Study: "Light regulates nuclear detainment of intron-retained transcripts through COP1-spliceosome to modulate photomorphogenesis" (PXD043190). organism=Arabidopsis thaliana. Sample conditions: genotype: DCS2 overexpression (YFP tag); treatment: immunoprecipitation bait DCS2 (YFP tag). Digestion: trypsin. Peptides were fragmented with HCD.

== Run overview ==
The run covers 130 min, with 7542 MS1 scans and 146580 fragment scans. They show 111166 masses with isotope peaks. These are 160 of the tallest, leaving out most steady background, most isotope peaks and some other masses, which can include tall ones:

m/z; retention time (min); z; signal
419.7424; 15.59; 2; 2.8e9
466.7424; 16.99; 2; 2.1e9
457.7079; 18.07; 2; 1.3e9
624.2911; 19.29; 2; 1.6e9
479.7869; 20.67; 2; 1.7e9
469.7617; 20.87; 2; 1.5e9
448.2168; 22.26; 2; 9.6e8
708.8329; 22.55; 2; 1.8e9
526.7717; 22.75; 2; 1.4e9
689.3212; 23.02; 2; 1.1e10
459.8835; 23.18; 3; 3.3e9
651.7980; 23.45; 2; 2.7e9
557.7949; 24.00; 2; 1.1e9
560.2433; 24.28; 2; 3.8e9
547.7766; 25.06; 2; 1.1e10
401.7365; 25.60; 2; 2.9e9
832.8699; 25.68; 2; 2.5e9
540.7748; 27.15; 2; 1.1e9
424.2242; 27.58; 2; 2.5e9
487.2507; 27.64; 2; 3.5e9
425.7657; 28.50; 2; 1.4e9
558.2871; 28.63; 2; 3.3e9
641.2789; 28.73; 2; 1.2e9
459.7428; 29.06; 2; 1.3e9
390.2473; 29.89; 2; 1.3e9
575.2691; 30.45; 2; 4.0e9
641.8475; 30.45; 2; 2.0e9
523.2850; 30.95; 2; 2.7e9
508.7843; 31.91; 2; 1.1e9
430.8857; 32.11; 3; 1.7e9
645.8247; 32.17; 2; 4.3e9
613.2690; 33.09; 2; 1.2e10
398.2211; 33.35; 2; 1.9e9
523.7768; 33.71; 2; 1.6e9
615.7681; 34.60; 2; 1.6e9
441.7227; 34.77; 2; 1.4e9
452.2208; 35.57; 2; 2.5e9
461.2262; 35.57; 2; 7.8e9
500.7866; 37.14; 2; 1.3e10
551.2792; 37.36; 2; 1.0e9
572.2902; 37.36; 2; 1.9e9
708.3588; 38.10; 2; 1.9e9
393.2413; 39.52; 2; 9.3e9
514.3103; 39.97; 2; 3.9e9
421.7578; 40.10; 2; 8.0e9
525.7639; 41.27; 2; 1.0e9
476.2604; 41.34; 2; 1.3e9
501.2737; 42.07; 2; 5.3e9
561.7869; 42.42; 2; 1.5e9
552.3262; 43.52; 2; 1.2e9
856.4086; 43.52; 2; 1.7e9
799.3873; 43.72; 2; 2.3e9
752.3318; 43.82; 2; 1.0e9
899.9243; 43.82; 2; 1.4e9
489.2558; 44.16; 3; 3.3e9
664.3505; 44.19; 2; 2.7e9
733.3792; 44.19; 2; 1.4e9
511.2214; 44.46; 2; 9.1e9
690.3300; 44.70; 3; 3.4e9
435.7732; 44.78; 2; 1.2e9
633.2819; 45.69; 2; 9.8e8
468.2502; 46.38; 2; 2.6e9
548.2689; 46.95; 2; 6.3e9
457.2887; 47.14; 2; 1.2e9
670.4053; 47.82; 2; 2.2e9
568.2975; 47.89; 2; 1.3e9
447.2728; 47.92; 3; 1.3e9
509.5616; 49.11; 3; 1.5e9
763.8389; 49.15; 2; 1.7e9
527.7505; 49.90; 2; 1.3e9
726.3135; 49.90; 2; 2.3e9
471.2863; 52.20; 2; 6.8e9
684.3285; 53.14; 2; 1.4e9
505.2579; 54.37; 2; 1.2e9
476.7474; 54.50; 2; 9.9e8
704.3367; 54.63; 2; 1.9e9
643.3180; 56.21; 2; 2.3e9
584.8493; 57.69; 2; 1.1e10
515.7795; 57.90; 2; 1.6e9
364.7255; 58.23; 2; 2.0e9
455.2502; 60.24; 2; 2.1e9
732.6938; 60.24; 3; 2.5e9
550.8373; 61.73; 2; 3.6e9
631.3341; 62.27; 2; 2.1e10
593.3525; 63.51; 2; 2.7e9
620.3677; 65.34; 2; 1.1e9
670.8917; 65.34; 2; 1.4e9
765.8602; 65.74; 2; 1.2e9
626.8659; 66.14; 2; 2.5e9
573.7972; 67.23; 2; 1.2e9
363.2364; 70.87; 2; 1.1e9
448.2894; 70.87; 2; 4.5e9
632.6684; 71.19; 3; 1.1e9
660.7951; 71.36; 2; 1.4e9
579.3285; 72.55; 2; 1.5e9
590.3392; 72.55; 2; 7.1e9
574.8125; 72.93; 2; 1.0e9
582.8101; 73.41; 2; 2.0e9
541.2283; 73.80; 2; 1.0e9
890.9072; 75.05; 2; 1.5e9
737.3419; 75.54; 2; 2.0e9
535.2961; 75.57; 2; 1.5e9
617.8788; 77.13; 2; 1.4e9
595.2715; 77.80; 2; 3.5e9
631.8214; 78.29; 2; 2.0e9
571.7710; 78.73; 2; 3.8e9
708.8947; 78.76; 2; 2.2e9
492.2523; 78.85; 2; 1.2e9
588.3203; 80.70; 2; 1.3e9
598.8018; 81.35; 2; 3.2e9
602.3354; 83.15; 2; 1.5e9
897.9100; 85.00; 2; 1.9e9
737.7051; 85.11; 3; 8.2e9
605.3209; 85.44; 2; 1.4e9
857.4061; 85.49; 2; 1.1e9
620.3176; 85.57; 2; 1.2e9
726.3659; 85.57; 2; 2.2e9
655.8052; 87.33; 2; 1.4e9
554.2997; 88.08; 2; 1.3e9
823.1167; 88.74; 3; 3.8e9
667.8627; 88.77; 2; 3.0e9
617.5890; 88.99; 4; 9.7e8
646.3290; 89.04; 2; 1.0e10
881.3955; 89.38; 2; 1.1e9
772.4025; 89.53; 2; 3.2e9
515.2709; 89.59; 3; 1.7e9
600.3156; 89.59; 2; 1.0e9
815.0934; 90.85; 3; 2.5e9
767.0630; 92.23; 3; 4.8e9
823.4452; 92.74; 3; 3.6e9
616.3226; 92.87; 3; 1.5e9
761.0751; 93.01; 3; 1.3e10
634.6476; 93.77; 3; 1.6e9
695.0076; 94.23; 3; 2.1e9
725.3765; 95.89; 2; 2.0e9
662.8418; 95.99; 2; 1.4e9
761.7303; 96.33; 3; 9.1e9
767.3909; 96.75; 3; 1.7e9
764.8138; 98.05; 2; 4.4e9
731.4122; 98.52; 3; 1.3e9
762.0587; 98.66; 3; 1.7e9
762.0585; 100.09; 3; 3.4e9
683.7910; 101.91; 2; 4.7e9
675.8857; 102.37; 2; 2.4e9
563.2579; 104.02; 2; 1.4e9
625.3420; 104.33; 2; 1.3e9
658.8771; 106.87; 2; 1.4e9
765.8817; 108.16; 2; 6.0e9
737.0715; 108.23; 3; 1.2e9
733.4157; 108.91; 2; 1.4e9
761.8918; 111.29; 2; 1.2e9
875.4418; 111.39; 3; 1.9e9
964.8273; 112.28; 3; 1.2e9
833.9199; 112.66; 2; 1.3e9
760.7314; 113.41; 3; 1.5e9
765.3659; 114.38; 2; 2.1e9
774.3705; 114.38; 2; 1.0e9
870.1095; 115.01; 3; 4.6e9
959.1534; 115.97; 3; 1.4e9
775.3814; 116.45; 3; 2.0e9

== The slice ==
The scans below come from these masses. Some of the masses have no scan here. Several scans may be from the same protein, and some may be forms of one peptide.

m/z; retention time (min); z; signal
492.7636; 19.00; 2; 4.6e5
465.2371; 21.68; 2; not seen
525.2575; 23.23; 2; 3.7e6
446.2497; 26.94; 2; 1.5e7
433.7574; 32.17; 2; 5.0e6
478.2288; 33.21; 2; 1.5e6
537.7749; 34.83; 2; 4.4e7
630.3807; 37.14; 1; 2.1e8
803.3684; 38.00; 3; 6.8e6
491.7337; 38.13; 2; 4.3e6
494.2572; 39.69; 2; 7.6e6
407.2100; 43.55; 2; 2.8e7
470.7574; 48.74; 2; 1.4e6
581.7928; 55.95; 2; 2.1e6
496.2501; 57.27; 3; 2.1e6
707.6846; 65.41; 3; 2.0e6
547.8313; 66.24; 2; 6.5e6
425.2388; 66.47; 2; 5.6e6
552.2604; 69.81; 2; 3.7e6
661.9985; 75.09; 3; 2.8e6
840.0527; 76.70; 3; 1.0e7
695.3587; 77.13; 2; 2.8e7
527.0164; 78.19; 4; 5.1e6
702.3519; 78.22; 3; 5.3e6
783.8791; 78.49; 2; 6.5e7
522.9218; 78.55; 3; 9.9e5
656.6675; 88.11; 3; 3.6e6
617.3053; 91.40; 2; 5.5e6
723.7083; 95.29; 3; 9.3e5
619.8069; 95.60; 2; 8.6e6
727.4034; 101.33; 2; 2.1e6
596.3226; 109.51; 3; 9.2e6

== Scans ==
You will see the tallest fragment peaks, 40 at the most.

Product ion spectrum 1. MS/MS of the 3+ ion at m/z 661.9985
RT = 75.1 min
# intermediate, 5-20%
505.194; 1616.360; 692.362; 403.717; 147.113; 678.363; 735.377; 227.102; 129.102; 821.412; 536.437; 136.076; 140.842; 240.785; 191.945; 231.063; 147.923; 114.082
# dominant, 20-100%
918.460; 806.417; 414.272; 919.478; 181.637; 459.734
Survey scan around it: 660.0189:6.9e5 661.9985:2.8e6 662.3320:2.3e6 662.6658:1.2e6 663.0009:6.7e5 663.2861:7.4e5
Rank 1: EAGHALVGALM[Oxidation]PEYDPVAK
Posterior probability: 90%
Protein: ATP-dependent zinc metalloprotease FTSH 5, chloroplastic (FTSH5, Q9FH02) (or a close relative)
Peak identities:
129.102	y1-H2O
136.076	immonium Y
147.113	y1
227.102	internal PE
403.717	b9²⁺
414.272	y4
459.734	y8²⁺
505.194	internal PEYD
678.363	b7
692.362	y6
735.377	b8
806.417	b9
821.412	y7
918.460	y8
919.478	y18-NH3²⁺

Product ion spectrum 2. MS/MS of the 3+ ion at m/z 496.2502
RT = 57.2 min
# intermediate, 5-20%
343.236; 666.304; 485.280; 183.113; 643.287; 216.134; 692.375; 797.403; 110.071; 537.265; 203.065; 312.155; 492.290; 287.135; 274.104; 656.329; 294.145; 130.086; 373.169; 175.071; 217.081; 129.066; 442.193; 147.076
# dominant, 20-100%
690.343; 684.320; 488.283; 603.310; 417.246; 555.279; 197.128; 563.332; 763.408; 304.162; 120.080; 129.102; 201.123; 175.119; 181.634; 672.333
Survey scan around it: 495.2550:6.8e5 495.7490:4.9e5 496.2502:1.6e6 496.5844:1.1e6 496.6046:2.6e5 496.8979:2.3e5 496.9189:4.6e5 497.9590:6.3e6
Rank 1: EIS[Dehydrated]KDEISDALER
Posterior probability: 35%
Competing matches: EISKD[Dehydrated]EISDALER (prob. 25%); E[Dehydrated]ISKDEISDALER (prob. 25%)
The peaks do not settle the modification site.
Protein: ATP-dependent zinc metalloprotease FTSH 5, chloroplastic (FTSH5, Q9FH02) (or a close relative)
Peak identities for the first candidate:
175.071	internal SD-CO
175.119	y1
183.113	internal IS[Dehydrated]
201.123	internal IS
203.065	internal SD
274.104	internal SDA
287.135	y2-NH3
294.145	b3-H2O
304.162	y2
312.155	b3
417.246	y3
442.193	internal S[Dehydrated]KDE
488.283	y4
537.265	b5-H2O
555.279	b5
603.310	y5
656.329	a6
666.304	b6-H2O
672.333	y6-H2O
684.320	b6
690.343	y6
797.403	b7

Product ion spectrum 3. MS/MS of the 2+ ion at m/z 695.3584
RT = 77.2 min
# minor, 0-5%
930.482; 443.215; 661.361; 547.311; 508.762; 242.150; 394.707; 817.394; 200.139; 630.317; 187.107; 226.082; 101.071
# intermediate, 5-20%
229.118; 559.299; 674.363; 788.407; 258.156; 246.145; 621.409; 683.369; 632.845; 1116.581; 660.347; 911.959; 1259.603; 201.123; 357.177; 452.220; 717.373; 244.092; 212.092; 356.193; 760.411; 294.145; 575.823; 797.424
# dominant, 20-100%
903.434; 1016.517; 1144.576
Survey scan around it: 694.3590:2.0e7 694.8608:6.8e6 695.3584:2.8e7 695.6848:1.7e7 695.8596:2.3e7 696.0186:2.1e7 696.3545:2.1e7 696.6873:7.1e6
Rank 1: RTPGFTGADLQNL
Posterior probability: 99%
Protein: ATP-dependent zinc metalloprotease FTSH 5, chloroplastic (FTSH5, Q9FH02) (or a close relative)
Peak identities:
101.071	immonium Q
229.118	y2-NH3
242.150	internal LQ
244.092	internal GAD
246.145	y2
258.156	b2
356.193	y3-H2O
357.177	y3-NH3
394.707	b8²⁺
443.215	b9-H2O²⁺
452.220	b9²⁺
508.762	b10²⁺
559.299	b5
660.347	b6
717.373	b7
760.411	a8
788.407	b8
903.434	b9
1016.517	b10
1116.581	a11
1144.576	b11

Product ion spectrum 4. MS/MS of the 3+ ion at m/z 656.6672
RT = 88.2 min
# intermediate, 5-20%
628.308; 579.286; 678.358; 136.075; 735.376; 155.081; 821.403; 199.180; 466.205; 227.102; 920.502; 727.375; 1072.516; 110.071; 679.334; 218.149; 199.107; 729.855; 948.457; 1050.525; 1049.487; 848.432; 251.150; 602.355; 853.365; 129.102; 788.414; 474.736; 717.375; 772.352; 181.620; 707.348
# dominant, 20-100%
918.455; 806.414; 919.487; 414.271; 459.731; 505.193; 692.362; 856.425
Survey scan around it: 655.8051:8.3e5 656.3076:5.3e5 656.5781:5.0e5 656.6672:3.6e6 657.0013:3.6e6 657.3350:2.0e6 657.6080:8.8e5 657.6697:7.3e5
Against scan 1, the neutral mass is about 15.99 Da lighter. Recurring here: that scan's b7, b8, b9, y4, y6, y7, y8 and y8²⁺.
Rank 1: EAGHALVGALMPEYDPVAK
Posterior probability: 99%
Protein: ATP-dependent zinc metalloprotease FTSH 5, chloroplastic (FTSH5, Q9FH02) (or a close relative)
Peak identities:
110.071	immonium H
129.102	y1-H2O
136.075	immonium Y
199.107	internal PE-CO
218.149	y2
227.102	internal PE
414.271	y4
459.731	y8²⁺
466.205	b5
505.193	internal PEYD
579.286	b6
678.358	b7
692.362	y6
717.375	b8-H2O
735.376	b8
788.414	b9-H2O
806.414	b9
821.403	y7
918.455	y8
919.487	b10
1049.487	y9
1050.525	b11

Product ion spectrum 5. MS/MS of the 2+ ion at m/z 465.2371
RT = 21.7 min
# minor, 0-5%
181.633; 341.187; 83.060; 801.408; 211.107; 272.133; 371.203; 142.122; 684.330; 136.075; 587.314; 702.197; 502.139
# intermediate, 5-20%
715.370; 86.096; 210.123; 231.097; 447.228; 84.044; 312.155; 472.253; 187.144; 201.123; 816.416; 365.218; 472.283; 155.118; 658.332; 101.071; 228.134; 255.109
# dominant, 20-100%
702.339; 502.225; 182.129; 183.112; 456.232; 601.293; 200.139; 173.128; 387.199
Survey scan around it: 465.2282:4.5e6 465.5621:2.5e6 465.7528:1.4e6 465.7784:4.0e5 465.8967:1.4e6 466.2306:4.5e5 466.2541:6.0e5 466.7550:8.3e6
Rank 1: QVTVDRPD
Posterior probability: 99%
Protein: ATP-dependent zinc metalloprotease FTSH 5, chloroplastic (FTSH5, Q9FH02) (or a close relative)
Peak identities:
84.044	immonium Q-NH3
101.071	a1
173.128	internal VT-CO
183.112	internal VT-H2O
200.139	a2
201.123	internal VT
210.123	b2-H2O
211.107	b2-NH3
228.134	b2
231.097	y2
272.133	internal DR
312.155	b3-NH3
341.187	b6-H2O²⁺
371.203	internal VDR
387.199	y3
456.232	p-H2O²⁺
472.253	internal TVDR
502.225	y4
601.293	y5
684.330	y6-H2O
702.339	y6
801.408	y7

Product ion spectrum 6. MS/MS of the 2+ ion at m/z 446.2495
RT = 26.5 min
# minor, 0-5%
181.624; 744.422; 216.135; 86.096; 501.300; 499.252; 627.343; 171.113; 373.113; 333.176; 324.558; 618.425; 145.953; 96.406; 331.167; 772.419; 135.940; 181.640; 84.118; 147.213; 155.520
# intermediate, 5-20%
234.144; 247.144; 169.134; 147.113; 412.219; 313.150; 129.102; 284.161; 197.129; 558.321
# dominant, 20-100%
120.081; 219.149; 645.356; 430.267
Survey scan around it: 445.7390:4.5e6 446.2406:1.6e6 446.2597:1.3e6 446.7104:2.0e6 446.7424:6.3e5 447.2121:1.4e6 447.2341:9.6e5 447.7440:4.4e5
Rank 1: FVSGAPVSK
Posterior probability: 99%
Protein: CBL-interacting serine/threonine-protein kinase 12 (CIPK12, Q9SN43) (or a close relative)
Peak identities:
120.081	immonium F
129.102	y1-H2O
147.113	y1
169.134	internal PV-CO
197.129	internal PV
216.135	y2-H2O
219.149	a2
234.144	y2
247.144	b2
284.161	internal PVS
313.150	internal SGAP
430.267	y4
501.300	y5
558.321	y6
627.343	y7-H2O
645.356	y7
744.422	y8

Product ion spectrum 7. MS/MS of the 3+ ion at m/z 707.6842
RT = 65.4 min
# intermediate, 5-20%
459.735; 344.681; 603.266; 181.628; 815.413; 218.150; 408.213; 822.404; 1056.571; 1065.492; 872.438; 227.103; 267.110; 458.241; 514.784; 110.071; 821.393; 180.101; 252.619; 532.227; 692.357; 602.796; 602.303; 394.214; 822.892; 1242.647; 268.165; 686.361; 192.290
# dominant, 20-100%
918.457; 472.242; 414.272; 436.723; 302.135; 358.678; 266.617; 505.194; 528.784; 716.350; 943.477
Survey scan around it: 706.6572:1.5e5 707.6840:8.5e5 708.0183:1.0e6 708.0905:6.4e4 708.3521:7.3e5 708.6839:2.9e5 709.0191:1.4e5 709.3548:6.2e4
Against scan 1, the neutral mass is about 137.06 Da heavier. Recurring here: scan 1's y4, y6, y8 and y8²⁺. Moved by the same mass, divided by the ion's charge: scan 1's b7 to 815.413 (b8 here), b8 to 872.438 (b9 here), b9 to 943.477 (b10 here), b9²⁺ to 472.242 (b10²⁺ here).
Rank 1: HEAGHALVGALM[Oxidation]PEYDPVAK
Posterior probability: 99%
Protein: ATP-dependent zinc metalloprotease FTSH 5, chloroplastic (FTSH5, Q9FH02) (or a close relative)
Peak identities:
110.071	immonium H
218.150	y2
227.103	internal PE
266.617	b5²⁺
267.110	b2
268.165	internal PVA
302.135	b6²⁺
358.678	b7²⁺
408.213	b8²⁺
414.272	y4
436.723	b9²⁺
459.735	y8²⁺
472.242	b10²⁺
505.194	internal PEYD
528.784	b11²⁺
532.227	b5
602.303	b12²⁺
603.266	b6
692.357	y6
716.350	b7
815.413	b8
872.438	b9
918.457	y8
943.477	b10
1056.571	b11
1065.492	y9

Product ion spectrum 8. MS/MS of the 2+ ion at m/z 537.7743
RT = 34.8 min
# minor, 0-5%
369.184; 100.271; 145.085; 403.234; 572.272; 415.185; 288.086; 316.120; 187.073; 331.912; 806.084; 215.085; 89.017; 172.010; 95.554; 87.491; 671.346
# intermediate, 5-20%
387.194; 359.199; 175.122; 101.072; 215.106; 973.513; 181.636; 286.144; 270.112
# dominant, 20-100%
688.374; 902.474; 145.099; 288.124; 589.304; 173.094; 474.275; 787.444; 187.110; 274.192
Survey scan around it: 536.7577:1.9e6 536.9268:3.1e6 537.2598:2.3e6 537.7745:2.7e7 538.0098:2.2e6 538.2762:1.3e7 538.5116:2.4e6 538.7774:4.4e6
Rank 1: TADVVDAEVR
Posterior probability: 99%
Protein: ATP-dependent zinc metalloprotease FTSH 5, chloroplastic (FTSH5, Q9FH02)
Peak identities:
145.099	a2
173.094	b2
175.122	y1
187.073	internal AD
187.110	internal DV-CO
215.106	internal DV
270.112	b3-H2O
274.192	y2
286.144	internal ADV
288.124	b3
316.120	internal DAE
359.199	a4
369.184	b4-H2O
387.194	b4
403.234	y3
474.275	y4
572.272	y5-NH3
589.304	y5
671.346	y6-NH3
688.374	y6
787.444	y7
902.474	y8
973.513	y9

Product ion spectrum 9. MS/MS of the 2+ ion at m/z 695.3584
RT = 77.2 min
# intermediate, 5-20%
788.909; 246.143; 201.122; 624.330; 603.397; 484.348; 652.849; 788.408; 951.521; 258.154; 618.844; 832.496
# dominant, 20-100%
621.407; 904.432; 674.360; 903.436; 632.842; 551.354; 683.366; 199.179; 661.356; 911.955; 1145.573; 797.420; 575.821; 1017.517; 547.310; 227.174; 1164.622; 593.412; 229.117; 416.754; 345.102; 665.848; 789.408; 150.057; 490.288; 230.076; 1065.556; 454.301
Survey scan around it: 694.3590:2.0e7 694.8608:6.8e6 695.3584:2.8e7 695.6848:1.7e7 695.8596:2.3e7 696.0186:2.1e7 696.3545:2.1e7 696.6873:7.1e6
The same precursor as scan 3 and at about the same time. Recurring here: that scan's b2, b8, b9 and y2.
Rank 1: RTPGFTGADLQNL
Posterior probability: 70%
Protein: ATP-dependent zinc metalloprotease FTSH 5, chloroplastic (FTSH5, Q9FH02) (or a close relative), if the peptide is right
Peak identities:
229.117	y2-NH3
246.143	y2
258.154	b2
788.408	b8
903.436	b9
904.432	b9 M+1
1017.517	y10-H2O

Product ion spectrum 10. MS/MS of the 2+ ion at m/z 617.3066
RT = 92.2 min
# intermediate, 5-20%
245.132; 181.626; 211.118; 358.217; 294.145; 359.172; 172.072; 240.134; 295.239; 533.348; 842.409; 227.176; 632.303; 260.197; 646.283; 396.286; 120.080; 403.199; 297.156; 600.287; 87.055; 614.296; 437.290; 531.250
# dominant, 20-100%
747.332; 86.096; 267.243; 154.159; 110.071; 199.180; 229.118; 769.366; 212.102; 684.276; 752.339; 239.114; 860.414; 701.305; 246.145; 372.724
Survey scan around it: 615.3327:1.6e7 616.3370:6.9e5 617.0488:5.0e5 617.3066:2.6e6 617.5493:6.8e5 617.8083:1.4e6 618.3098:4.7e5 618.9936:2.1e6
Relative to scan 3, the neutral mass is about 156.10 Da lighter. The peaks in common include that scan's y2. Moved by the same mass: that scan's b5 to 403.199 (b4 here), b8 to 632.303 (b7 here), b9 to 747.332 (b8 here), b10 to 860.414 (b9 here).
Rank 1: TPGFTGADLQNL
Posterior probability: 85%
Protein: ATP-dependent zinc metalloprotease FTSH 5, chloroplastic (FTSH5, Q9FH02) (or a close relative)
Peak identities:
86.096	immonium L/I
87.055	immonium N
120.080	immonium F
229.118	y2-NH3
246.145	y2
403.199	b4
614.296	b7-H2O
632.303	b7
747.332	b8
842.409	b9-H2O
860.414	b9

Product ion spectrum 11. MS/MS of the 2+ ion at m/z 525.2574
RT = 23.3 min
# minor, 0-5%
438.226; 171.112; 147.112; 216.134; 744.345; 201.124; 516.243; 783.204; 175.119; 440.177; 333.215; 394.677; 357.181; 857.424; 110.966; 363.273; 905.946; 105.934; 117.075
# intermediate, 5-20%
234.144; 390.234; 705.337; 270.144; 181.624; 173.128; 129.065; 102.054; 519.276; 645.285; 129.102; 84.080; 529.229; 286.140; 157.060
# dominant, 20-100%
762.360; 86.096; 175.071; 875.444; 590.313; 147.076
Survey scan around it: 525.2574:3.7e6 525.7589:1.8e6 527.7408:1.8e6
Rank 1: SSLGDAEGVSK
Posterior probability: 99%
Protein: Coatomer subunit beta'-3 (At3g15980, Q8L828)
Peak identities:
84.080	immonium K-NH3
86.096	immonium L/I
102.054	immonium E
129.102	y1-H2O
147.076	a2
147.112	y1
157.060	b2-H2O
171.112	internal LG
173.128	internal SL-CO
175.071	b2
201.124	internal SL
216.134	y2-H2O
234.144	y2
270.144	b3-H2O
286.140	internal LGD
333.215	y3
390.234	y4
438.226	y9²⁺
519.276	y5
590.313	y6
705.337	y7
744.345	y8-H2O
762.360	y8
875.444	y9

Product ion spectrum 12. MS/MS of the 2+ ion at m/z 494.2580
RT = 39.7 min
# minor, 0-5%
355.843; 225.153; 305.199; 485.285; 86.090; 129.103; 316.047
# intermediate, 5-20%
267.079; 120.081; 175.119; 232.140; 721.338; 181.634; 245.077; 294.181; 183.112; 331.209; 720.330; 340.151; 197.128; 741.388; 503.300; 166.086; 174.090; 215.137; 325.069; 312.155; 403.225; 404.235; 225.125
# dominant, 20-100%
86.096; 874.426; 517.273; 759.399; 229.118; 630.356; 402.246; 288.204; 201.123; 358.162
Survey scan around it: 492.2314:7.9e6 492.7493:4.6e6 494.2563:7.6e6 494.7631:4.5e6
Rank 1: IDEIDAVGR
Posterior probability: 95%
Protein: ATP-dependent zinc metalloprotease FTSH 5, chloroplastic (FTSH5, Q9FH02) (or a close relative)
Peak identities:
86.096	immonium L/I
175.119	y1
201.123	a2
229.118	b2
232.140	y2
245.077	internal DE
331.209	y3
340.151	b3-H2O
358.162	b3
402.246	y4
517.273	y5
630.356	y6
741.388	y7-H2O
759.399	y7
874.426	y8

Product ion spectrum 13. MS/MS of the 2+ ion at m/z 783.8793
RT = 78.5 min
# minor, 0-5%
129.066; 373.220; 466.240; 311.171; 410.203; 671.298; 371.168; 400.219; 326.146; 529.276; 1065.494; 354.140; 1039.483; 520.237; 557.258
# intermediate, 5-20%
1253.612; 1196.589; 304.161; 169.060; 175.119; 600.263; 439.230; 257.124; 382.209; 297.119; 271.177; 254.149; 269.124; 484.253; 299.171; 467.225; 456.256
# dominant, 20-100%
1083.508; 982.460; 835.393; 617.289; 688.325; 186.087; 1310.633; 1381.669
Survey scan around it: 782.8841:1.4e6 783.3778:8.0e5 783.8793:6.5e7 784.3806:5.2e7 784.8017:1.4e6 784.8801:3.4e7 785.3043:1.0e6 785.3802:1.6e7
Rank 1: GQAGGLTFFAPSEER
Posterior probability: 99%
Protein: ATP-dependent zinc metalloprotease FTSH 5, chloroplastic (FTSH5, Q9FH02) (or a close relative)
Peak identities:
129.066	internal AG
169.060	b2-NH3
175.119	y1
186.087	b2
257.124	b3
297.119	b4-NH3
299.171	internal AGGL
304.161	y2
354.140	b5-NH3
371.168	b5
456.256	a6
466.240	b6-H2O
467.225	b6-NH3
484.253	b6
520.237	y4
600.263	y5-NH3
617.289	y5
671.298	y6-NH3
688.325	y6
835.393	y7
982.460	y8
1065.494	y9-H2O
1083.508	y9
1196.589	y10
1253.612	y11
1310.633	y12
1381.669	y13

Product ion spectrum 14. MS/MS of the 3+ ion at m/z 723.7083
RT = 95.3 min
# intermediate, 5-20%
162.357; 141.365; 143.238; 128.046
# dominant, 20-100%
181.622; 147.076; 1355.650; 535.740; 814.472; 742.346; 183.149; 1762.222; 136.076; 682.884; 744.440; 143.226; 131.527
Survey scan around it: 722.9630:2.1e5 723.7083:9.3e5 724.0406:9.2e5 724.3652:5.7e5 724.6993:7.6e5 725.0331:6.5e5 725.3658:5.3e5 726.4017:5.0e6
Rank 1: NRAEEAAEQATLAPLIGSSIQ
Posterior probability: 60%
Protein: Cell division protein FtsZ homolog 1, chloroplastic (FTSZ1, Q42545), if the peptide is right
Peak identities:
147.076	y1
535.740	b10²⁺
742.346	b7
814.472	y8
1355.650	b13

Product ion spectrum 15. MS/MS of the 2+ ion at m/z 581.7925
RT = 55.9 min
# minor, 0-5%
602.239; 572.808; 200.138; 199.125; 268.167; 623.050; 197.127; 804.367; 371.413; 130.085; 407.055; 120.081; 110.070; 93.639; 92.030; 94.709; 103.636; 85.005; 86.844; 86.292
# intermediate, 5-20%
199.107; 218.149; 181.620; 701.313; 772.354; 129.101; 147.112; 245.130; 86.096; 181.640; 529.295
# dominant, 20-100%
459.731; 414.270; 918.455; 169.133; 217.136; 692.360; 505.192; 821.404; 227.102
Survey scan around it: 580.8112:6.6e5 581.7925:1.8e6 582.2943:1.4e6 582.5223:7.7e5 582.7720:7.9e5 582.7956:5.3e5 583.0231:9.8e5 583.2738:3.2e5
Compared with scan 4, this peptide measures about 805.41 Da lighter. Recurring here: scan 4's y2, y4, y6, y7, y8 and y8²⁺.
Rank 1: LMPEYDPVAK
Posterior probability: 99%
Protein: ATP-dependent zinc metalloprotease FTSH 5, chloroplastic (FTSH5, Q9FH02) (or a close relative)
Peak identities:
86.096	immonium L/I
129.101	y1-H2O
130.085	y1-NH3
147.112	y1
169.133	internal PV-CO
197.127	internal PV
199.107	internal PE-CO
200.138	y2-H2O
217.136	a2
218.149	y2
227.102	internal PE
245.130	b2
268.167	internal PVA
414.270	y4
459.731	y8²⁺
505.192	internal PEYD
529.295	y5
692.360	y6
701.313	internal PEYDPV
821.404	y7
918.455	y8

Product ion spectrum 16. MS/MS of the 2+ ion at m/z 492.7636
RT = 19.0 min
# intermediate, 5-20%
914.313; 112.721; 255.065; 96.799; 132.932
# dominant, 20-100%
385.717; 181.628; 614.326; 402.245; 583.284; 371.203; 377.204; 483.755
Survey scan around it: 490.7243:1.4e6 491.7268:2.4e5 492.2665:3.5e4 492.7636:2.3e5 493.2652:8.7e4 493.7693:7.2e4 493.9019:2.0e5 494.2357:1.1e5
Rank 1: VDRPDVAGR
Posterior probability: 99%
Protein: ATP-dependent zinc metalloprotease FTSH 5, chloroplastic (FTSH5, Q9FH02) (or a close relative)
Peak identities:
371.203	b3
385.717	y7²⁺
402.245	y4
483.755	p-H2O²⁺
583.284	b5
614.326	y6

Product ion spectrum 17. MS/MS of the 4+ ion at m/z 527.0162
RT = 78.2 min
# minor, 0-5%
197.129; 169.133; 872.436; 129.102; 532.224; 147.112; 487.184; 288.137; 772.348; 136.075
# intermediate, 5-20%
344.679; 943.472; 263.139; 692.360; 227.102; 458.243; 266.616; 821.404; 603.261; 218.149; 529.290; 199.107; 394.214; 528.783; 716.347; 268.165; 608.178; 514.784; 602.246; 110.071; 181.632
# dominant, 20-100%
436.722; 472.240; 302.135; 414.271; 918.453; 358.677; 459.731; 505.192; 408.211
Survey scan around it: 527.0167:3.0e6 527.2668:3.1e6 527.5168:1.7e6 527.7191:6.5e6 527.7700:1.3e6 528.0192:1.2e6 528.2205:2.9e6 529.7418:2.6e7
Relative to scan 7, the neutral mass is about 16.00 Da lighter. Recurring here: scan 7's b10, b10²⁺, b11²⁺, y2, y4, y6, y8 and y8²⁺.
Rank 1: HEAGHALVGALMPEYDPVAK
Posterior probability: 99%
Protein: ATP-dependent zinc metalloprotease FTSH 5, chloroplastic (FTSH5, Q9FH02) (or a close relative)
Peak identities:
110.071	immonium H
129.102	y1-H2O
136.075	immonium Y
147.112	y1
169.133	internal PV-CO
197.129	internal PV
199.107	internal PE-CO
218.149	y2
227.102	internal PE
266.616	b5²⁺
268.165	internal PVA
302.135	b6²⁺
358.677	b7²⁺
408.211	b8²⁺
414.271	y4
436.722	b9²⁺
459.731	y8²⁺
472.240	b10²⁺
505.192	internal PEYD
528.783	b11²⁺
532.224	b5
602.246	internal PEYDP
603.261	b6
692.360	y6
716.347	b7
821.404	y7
872.436	b9
918.453	y8
943.472	b10

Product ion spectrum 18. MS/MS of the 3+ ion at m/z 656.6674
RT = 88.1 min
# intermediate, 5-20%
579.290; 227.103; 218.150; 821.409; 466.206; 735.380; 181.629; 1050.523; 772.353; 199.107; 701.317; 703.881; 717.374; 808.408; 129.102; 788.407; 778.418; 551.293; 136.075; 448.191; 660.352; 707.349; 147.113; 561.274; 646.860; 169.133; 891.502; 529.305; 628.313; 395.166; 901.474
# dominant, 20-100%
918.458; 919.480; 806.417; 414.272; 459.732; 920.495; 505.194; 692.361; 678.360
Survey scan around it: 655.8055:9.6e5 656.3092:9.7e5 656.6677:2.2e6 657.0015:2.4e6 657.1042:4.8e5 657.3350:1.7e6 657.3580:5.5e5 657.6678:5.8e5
The same precursor as scan 4 and at about the same time. Shared peaks include that scan's b8, b9, y2, y4, y6, y7, y8 and y8²⁺.
Rank 1: EAGHALVGALMPEYDPVAK
Posterior probability: 99%
Protein: ATP-dependent zinc metalloprotease FTSH 5, chloroplastic (FTSH5, Q9FH02) (or a close relative)
Peak identities:
129.102	y1-H2O
136.075	immonium Y
147.113	y1
199.107	internal PE-CO
218.150	y2
227.103	internal PE
395.166	b4
414.272	y4
448.191	b5-H2O
459.732	y8²⁺
466.206	b5
505.194	internal PEYD
529.305	y5
551.293	a6
561.274	b6-H2O
579.290	b6
660.352	b7-H2O
678.360	b7
692.361	y6
701.317	internal PEYDPV
717.374	b8-H2O
735.380	b8
778.418	y15-H2O²⁺
788.407	b9-H2O
806.417	b9
821.409	y7
918.458	y8

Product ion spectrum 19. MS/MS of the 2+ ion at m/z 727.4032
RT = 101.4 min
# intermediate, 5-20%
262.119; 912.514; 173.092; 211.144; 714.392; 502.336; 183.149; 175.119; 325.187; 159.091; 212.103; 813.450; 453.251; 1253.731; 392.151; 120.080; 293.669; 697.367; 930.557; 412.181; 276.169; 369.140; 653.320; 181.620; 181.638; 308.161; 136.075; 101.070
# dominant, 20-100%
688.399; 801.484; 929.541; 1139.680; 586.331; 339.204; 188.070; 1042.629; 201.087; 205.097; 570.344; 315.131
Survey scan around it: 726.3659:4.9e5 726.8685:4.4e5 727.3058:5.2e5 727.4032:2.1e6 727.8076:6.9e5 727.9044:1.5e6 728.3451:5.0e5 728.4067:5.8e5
Rank 1: AENPLQIGELLTR
Posterior probability: 99%
Protein: Cell division protein FtsZ homolog 1, chloroplastic (FTSZ1, Q42545)
Peak identities:
101.070	immonium Q
173.092	a2
175.119	y1
183.149	internal PL-CO
201.087	b2
211.144	internal PL
212.103	internal NP
276.169	y2
315.131	b3
325.187	internal NPL
339.204	internal PLQ
412.181	b4
502.336	y4
570.344	y10²⁺
653.320	b6
688.399	y6
801.484	y7
912.514	y8-NH3
929.541	y8
1042.629	y9
1139.680	y10
1253.731	y11

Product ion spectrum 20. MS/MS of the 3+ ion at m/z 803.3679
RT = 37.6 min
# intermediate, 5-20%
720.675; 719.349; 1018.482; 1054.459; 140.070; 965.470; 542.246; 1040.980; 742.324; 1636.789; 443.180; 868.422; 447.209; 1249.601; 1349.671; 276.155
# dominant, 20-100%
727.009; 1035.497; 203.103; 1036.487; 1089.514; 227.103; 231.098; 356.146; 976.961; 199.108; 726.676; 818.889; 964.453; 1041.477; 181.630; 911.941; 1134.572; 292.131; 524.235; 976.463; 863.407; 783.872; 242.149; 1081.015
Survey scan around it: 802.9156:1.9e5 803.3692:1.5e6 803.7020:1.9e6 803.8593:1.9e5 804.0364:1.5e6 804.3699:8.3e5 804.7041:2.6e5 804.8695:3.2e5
Rank 1: TEPEESVAESSQVATSNKEEEK
Posterior probability: 99%
Protein: Sec-independent protein translocase protein TATA, chloroplastic (TATA, Q9LKU2)
Peak identities:
199.108	internal EP-CO
203.103	y3²⁺
227.103	internal EP
231.098	b2
276.155	y2
356.146	internal EPE
443.180	internal PEES
542.246	internal PEESV
726.676	y20³⁺
727.009	y20³⁺ M+1
818.889	y15²⁺
863.407	y7
868.422	y16²⁺
911.941	y17²⁺
964.453	y8
976.463	y18²⁺
976.961	y18²⁺ M+1
1018.482	y9-NH3
1035.497	y9
1040.980	y19²⁺
1041.477	y19²⁺ M+1
1089.514	y20²⁺
1134.572	y10
1349.671	y12
1636.789	y15

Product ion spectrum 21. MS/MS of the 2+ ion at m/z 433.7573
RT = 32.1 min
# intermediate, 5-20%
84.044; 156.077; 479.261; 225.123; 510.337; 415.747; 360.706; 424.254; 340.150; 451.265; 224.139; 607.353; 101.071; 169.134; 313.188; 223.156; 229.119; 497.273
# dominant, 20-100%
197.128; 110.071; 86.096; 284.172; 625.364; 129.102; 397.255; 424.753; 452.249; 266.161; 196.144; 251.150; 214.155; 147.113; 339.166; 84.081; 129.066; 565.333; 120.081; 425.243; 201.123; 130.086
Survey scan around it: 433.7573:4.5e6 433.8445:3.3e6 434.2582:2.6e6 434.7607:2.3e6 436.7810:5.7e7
Rank 1: QIDILHK
Posterior probability: 99%
Protein: ATP-dependent zinc metalloprotease FTSH 5, chloroplastic (FTSH5, Q9FH02)
Peak identities:
84.044	immonium Q-NH3
84.081	immonium K-NH3
86.096	immonium L/I
101.071	a1
110.071	immonium H
129.102	y1-H2O
130.086	y1-NH3
147.113	y1
201.123	internal ID-CO
214.155	a2
223.156	internal LH-CO
224.139	b2-H2O
225.123	b2-NH3
229.119	internal ID
251.150	internal LH
266.161	y2-H2O
284.172	y2
313.188	y5²⁺
339.166	b3-H2O
340.150	b3-NH3
360.706	b6²⁺
397.255	y3
424.753	p-H2O²⁺
425.243	p-NH3²⁺
452.249	b4-H2O
479.261	internal DILH
510.337	y4
565.333	b5-H2O
607.353	y5-H2O
625.364	y5

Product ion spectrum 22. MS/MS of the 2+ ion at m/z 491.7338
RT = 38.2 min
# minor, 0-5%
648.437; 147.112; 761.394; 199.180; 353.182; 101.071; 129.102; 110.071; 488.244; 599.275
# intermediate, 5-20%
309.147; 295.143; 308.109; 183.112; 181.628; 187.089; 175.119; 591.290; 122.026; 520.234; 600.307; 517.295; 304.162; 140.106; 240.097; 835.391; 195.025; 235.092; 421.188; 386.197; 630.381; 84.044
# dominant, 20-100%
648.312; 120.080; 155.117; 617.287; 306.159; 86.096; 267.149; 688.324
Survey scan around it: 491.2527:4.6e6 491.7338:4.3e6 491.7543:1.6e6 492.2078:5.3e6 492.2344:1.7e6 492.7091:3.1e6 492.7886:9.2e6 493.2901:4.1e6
Relative to scan 13, this peptide measures about 584.29 Da lighter. The peaks in common include that scan's y1, y2, y4, y5, y6 and y7.
Rank 1: FFAPSEER
Posterior probability: 99%
Protein: ATP-dependent zinc metalloprotease FTSH 5, chloroplastic (FTSH5, Q9FH02) (or a close relative)
Peak identities:
84.044	immonium E-H2O
120.080	immonium F
175.119	y1
267.149	a2
295.143	b2
304.162	y2
309.147	y5²⁺
520.234	y4
599.275	y5-H2O
617.287	y5
688.324	y6
835.391	y7

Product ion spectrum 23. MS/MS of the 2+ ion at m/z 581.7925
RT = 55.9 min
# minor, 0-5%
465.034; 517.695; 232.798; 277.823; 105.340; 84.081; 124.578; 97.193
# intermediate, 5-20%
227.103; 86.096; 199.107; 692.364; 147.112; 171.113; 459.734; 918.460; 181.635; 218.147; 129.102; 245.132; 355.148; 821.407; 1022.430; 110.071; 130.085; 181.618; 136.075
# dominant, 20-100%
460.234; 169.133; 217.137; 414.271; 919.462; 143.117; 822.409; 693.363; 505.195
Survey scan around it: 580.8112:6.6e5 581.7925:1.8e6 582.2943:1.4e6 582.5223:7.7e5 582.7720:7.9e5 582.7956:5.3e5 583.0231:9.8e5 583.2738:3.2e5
The same precursor as scan 15 and at about the same time. Recurring here: scan 15's b2, y1, y2, y4, y6, y7, y8 and y8²⁺.
Rank 1: LMPEYDPVAK
Posterior probability: 99%
Protein: ATP-dependent zinc metalloprotease FTSH 5, chloroplastic (FTSH5, Q9FH02) (or a close relative)
Peak identities:
84.081	immonium K-NH3
86.096	immonium L/I
129.102	y1-H2O
130.085	y1-NH3
136.075	immonium Y
147.112	y1
217.137	a2
218.147	y2
245.132	b2
414.271	y4
459.734	y8²⁺
505.195	internal PEYD
692.364	y6
821.407	y7
918.460	y8

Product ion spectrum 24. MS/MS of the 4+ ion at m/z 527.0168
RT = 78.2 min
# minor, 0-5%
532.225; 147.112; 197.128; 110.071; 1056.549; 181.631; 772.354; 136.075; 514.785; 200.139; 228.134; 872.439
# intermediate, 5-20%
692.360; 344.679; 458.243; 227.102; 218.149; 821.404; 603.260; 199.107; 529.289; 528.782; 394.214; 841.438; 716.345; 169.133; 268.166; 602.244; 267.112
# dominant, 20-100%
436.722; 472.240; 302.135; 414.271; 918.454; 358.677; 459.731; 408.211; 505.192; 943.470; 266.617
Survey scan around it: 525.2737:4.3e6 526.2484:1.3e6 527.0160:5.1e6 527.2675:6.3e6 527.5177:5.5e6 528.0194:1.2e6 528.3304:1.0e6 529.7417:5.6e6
Same precursor as scan 17 and at about the same time. Recurring here: scan 17's b11²⁺, y1, y2, y4, y6, y7, y8 and y8²⁺.
Rank 1: HEAGHALVGALMPEYDPVAK
Posterior probability: 99%
Protein: ATP-dependent zinc metalloprotease FTSH 5, chloroplastic (FTSH5, Q9FH02) (or a close relative)
Peak identities:
110.071	immonium H
136.075	immonium Y
147.112	y1
169.133	internal PV-CO
197.128	internal PV
199.107	internal PE-CO
200.139	y2-H2O
218.149	y2
227.102	internal PE
228.134	internal VGA
266.617	b5²⁺
267.112	b2
268.166	internal PVA
302.135	b6²⁺
358.677	b7²⁺
408.211	b8²⁺
414.271	y4
436.722	b9²⁺
459.731	y8²⁺
472.240	b10²⁺
505.192	internal PEYD
528.782	b11²⁺
532.225	b5
602.244	internal PEYDP
603.260	b6
692.360	y6
716.345	b7
821.404	y7
872.439	b9
918.454	y8
943.470	b10
1056.549	b11

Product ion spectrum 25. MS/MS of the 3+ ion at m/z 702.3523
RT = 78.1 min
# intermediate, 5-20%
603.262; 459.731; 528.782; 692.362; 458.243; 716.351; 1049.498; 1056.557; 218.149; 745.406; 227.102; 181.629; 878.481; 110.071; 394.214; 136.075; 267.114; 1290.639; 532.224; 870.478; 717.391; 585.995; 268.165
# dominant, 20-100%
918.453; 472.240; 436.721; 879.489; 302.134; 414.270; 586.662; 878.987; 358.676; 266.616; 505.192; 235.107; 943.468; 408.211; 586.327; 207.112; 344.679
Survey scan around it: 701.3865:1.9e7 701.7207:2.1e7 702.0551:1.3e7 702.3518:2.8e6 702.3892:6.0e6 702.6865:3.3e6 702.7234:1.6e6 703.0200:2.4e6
Same neutral mass as scan 17, at another charge and at about the same time. The peaks in common include scan 17's b10, b10²⁺, b11²⁺, y2, y4, y6, y8 and y8²⁺.
Rank 1: HEAGHALVGALMPEYDPVAK
Posterior probability: 99%
Protein: ATP-dependent zinc metalloprotease FTSH 5, chloroplastic (FTSH5, Q9FH02) (or a close relative)
Peak identities:
110.071	immonium H
136.075	immonium Y
218.149	y2
227.102	internal PE
266.616	b5²⁺
268.165	internal PVA
302.134	b6²⁺
358.676	b7²⁺
408.211	b8²⁺
414.270	y4
436.721	b9²⁺
459.731	y8²⁺
472.240	b10²⁺
505.192	internal PEYD
528.782	b11²⁺
532.224	b5
603.262	b6
692.362	y6
716.351	b7
918.453	y8
943.468	b10
1049.498	y9
1056.557	b11
1290.639	y12

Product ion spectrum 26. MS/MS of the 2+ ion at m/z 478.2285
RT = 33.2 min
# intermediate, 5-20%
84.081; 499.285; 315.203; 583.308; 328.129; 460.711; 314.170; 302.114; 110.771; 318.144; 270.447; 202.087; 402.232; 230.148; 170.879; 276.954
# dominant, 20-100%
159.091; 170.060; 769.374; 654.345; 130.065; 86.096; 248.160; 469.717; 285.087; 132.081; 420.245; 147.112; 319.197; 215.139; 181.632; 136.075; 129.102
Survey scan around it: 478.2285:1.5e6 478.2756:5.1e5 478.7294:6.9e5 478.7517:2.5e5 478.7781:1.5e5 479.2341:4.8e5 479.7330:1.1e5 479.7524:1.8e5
Rank 1: WDAYTATK
Posterior probability: 99%
Protein: UDP-glucose 6-dehydrogenase 3 (UGD3, Q9LF33)
Peak identities:
84.081	immonium K-NH3
129.102	y1-H2O
136.075	immonium Y
147.112	y1
159.091	immonium W
230.148	y2-H2O
248.160	y2
302.114	b2
319.197	y3
402.232	y4-H2O
420.245	y4
469.717	p-NH3²⁺
583.308	y5
654.345	y6
769.374	y7

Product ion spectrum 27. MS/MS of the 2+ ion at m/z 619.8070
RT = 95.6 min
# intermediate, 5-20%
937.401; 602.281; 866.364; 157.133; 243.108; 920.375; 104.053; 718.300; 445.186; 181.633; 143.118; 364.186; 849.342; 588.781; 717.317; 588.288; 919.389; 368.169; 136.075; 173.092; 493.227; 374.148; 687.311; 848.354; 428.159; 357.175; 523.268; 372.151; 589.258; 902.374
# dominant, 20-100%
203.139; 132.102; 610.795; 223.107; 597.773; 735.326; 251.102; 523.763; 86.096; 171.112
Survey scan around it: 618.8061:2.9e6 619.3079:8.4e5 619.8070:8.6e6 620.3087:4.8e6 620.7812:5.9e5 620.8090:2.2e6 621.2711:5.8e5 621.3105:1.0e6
Rank 1: SYLENQMAVAL
Posterior probability: 99%
Protein: ATP-dependent zinc metalloprotease FTSH 5, chloroplastic (FTSH5, Q9FH02) (or a close relative)
Peak identities:
86.096	immonium L/I
104.053	immonium M
132.102	y1
136.075	immonium Y
143.118	internal AV-CO
171.112	internal AV
203.139	y2
223.107	a2
243.108	internal NQ
251.102	b2
357.175	internal LEN
364.186	b3
372.151	internal ENQ
374.148	internal NQM
445.186	internal NQMA
493.227	b4
589.258	b5-H2O
610.795	p-H2O²⁺
717.317	b6-H2O
718.300	b6-NH3
735.326	b6
848.354	b7-H2O
849.342	b7-NH3
866.364	b7
919.389	b8-H2O
920.375	b8-NH3
937.401	b8

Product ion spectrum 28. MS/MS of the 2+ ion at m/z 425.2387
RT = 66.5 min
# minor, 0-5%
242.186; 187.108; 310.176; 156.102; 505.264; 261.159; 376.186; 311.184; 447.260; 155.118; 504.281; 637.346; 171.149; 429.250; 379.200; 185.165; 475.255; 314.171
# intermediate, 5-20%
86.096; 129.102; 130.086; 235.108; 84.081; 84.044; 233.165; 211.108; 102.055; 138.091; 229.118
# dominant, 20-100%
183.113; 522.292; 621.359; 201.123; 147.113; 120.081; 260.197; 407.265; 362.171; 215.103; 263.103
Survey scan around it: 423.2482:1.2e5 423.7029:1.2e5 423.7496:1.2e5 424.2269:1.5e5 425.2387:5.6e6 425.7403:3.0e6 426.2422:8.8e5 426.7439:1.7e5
Rank 1: EVVDFLK
Posterior probability: 99%
Protein: ATP-dependent zinc metalloprotease FTSH 5, chloroplastic (FTSH5, Q9FH02) (or a close relative)
Peak identities:
84.044	immonium E-H2O
84.081	immonium K-NH3
86.096	immonium L/I
102.055	a1
120.081	immonium F
129.102	y1-H2O
130.086	y1-NH3
147.113	y1
187.108	internal VD-CO
201.123	a2
211.108	b2-H2O
215.103	internal VD
229.118	b2
233.165	internal FL-CO
235.108	internal DF-CO
242.186	y2-H2O
260.197	y2
261.159	internal FL
263.103	internal DF
310.176	b3-H2O
311.184	y5²⁺
314.171	internal VVD
362.171	internal VDF
376.186	internal DFL
407.265	y3
475.255	internal VDFL
504.281	y4-H2O
505.264	y4-NH3
522.292	y4
621.359	y5

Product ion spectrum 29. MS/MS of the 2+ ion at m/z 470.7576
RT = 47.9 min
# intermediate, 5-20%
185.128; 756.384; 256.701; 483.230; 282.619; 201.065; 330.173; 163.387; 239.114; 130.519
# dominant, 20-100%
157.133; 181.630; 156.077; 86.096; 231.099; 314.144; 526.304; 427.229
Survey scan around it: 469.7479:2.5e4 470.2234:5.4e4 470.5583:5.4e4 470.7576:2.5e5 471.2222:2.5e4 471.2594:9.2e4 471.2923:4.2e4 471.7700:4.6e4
Rank 1: AITEVLGTH
Posterior probability: 99%
Protein: GTP-binding protein BRASSINAZOLE INSENSITIVE PALE GREEN 2, chloroplastic (BPG2, Q8W4I6)
Peak identities:
86.096	immonium L/I
156.077	y1
157.133	a2
185.128	b2
231.099	internal TE
239.114	y2-H2O
314.144	y3
427.229	y4
526.304	y5
756.384	y7

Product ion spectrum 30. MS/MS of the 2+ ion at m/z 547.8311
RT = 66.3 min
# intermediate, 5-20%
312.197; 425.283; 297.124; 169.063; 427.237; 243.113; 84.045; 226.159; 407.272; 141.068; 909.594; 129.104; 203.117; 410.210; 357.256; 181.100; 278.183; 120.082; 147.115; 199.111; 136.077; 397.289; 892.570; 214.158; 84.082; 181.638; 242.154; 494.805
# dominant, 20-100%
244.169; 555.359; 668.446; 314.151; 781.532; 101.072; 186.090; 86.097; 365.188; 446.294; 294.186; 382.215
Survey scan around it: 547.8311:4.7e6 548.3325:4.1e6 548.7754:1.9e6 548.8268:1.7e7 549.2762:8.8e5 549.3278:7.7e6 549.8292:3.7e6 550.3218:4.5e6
Rank 1: ANQILPTIPK
Posterior probability: 99%
Protein: Coatomer subunit beta'-3 (At3g15980, Q8L828)
Peak identities:
84.045	immonium Q-NH3
84.082	immonium K-NH3
86.097	immonium L/I
101.072	immonium Q
129.104	y1-H2O
147.115	y1
169.063	b2-NH3
181.100	internal PT-H2O
186.090	b2
199.111	internal PT
214.158	internal QI-CO
226.159	y2-H2O
242.154	internal QI
243.113	internal NQ
244.169	y2
278.183	y5²⁺
294.186	internal LPT-H2O
297.124	b3-NH3
312.197	internal LPT
314.151	b3
357.256	y3
410.210	b4-NH3
425.283	internal ILPT
427.237	b4
446.294	y8-H2O²⁺
555.359	y5
668.446	y6
781.532	y7
892.570	y8-NH3
909.594	y8

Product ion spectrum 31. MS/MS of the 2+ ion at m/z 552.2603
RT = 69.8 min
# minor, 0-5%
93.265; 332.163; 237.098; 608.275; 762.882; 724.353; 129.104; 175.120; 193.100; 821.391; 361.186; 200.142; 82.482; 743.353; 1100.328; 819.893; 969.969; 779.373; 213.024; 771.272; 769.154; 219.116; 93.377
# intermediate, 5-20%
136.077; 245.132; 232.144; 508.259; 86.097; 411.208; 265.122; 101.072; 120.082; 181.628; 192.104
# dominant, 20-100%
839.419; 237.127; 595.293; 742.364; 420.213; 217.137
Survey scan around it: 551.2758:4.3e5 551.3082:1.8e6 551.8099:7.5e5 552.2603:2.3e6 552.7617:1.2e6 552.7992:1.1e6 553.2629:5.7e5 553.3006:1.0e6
Rank 1: TYPFSFEGR
Posterior probability: 99%
Protein: Cell division protein FtsZ homolog 1, chloroplastic (FTSZ1, Q42545)
Peak identities:
120.082	immonium F
136.077	immonium Y
175.120	y1
217.137	internal PF-CO
232.144	y2
237.127	a2
245.132	internal PF
265.122	b2
332.163	internal PFS
361.186	y3
411.208	y7-H2O²⁺
420.213	y7²⁺
508.259	y4
595.293	y5
724.353	y6-H2O
742.364	y6
743.353	b6
839.419	y7

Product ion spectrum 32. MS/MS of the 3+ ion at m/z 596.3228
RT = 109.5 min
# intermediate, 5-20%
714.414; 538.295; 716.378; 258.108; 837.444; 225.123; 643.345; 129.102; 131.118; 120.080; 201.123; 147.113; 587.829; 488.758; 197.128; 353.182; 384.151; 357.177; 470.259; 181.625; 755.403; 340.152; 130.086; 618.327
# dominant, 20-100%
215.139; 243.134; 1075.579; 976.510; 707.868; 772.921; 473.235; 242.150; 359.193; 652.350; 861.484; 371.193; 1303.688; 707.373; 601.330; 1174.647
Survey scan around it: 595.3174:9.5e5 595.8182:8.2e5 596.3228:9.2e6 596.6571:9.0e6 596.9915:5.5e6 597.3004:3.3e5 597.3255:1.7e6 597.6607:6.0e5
Rank 1: LELQEVVDFLKNPDK
Posterior probability: 99%
Protein: ATP-dependent zinc metalloprotease FTSH 5, chloroplastic (FTSH5, Q9FH02) (or a close relative)
Peak identities:
120.080	immonium F
129.102	y1-H2O
130.086	y1-NH3
147.113	y1
215.139	a2
225.123	b2-H2O
242.150	internal LQ
243.134	b2
258.108	internal QE
353.182	internal ELQ-H2O
357.177	internal QEV
359.193	y3
371.193	internal ELQ
470.259	internal LQEV
473.235	y4
488.758	y8²⁺
538.295	y9²⁺
587.829	y10²⁺
601.330	y5
643.345	y11-H2O²⁺
652.350	y11²⁺
707.373	y12-H2O²⁺
707.868	y12-NH3²⁺
714.414	y6
716.378	y12²⁺
772.921	y13²⁺
837.444	y14²⁺
861.484	y7
976.510	y8
1075.579	y9
1174.647	y10
1303.688	y11

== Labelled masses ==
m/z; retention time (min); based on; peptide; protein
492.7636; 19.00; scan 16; VDRPDVAGR; FTSH5 (or a close relative)
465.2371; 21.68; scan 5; QVTVDRPD; FTSH5 (or a close relative)
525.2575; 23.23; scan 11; SSLGDAEGVSK; At3g15980
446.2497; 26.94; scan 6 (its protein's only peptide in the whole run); FVSGAPVSK; CIPK12 (or a close relative) (rests on one peptide)
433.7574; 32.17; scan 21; QIDILHK; FTSH5
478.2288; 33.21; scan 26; WDAYTATK; UGD3
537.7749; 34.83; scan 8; TADVVDAEVR; FTSH5
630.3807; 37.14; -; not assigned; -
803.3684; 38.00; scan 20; TEPEESVAESSQVATSNKEEEK; TATA
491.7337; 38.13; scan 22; FFAPSEER; FTSH5 (or a close relative)
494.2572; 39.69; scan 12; IDEIDAVGR; FTSH5 (or a close relative)
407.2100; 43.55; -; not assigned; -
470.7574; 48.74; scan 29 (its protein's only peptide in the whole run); AITEVLGTH; BPG2 (rests on one peptide)
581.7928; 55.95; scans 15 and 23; LMPEYDPVAK; FTSH5 (or a close relative)
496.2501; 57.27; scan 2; EIS[Dehydrated]KDEISDALER (site uncertain); FTSH5 (or a close relative)
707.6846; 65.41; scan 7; HEAGHALVGALM[Oxidation]PEYDPVAK; FTSH5 (or a close relative)
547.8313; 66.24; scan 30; ANQILPTIPK; At3g15980
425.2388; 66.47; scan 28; EVVDFLK; FTSH5 (or a close relative)
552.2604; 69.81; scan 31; TYPFSFEGR; FTSZ1
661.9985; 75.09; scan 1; EAGHALVGALM[Oxidation]PEYDPVAK; FTSH5 (or a close relative)
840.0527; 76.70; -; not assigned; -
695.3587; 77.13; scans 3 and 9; RTPGFTGADLQNL; FTSH5 (or a close relative)
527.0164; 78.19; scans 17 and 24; HEAGHALVGALMPEYDPVAK; FTSH5 (or a close relative)
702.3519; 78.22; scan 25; HEAGHALVGALMPEYDPVAK; FTSH5 (or a close relative)
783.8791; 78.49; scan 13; GQAGGLTFFAPSEER; FTSH5 (or a close relative)
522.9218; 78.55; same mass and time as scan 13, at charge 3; GQAGGLTFFAPSEER; FTSH5 (or a close relative)
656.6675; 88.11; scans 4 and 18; EAGHALVGALMPEYDPVAK; FTSH5 (or a close relative)
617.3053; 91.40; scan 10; TPGFTGADLQNL; FTSH5 (or a close relative)
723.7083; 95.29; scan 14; NRAEEAAEQATLAPLIGSSIQ (uncertain); FTSZ1, if the peptide is right
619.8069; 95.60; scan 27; SYLENQMAVAL; FTSH5 (or a close relative)
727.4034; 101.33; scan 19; AENPLQIGELLTR; FTSZ1
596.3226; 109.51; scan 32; LELQEVVDFLKNPDK; FTSH5 (or a close relative)

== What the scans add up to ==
- Scans 1, 2, 3, 4, 5, 7, 8, 10, 12, 13, 15, 16, 17, 18, 21, 22, 23, 24, 25, 27, 28 and 32: 16 peptides of ATP-dependent zinc metalloprotease FTSH 5, chloroplastic (FTSH5, Q9FH02). These scans cover residues 260-274, 348-356, 414-425, 450-462, 477-489, 512-531, 538-552, 561-571, 642-651 and 668-674 of its 704 residues. 14 of the peptides could also come from a close relative. Scan 9 may belong here too.
- Scans 11 and 30: 2 peptides of Coatomer subunit beta'-3 (At3g15980, Q8L828). These scans cover residues 607-616 and 705-715 of its 909 residues.
- Scans 19 and 31: 2 peptides of Cell division protein FtsZ homolog 1, chloroplastic (FTSZ1, Q42545). These scans cover residues 117-129 and 195-203 of its 433 residues. Scan 14 may belong here too.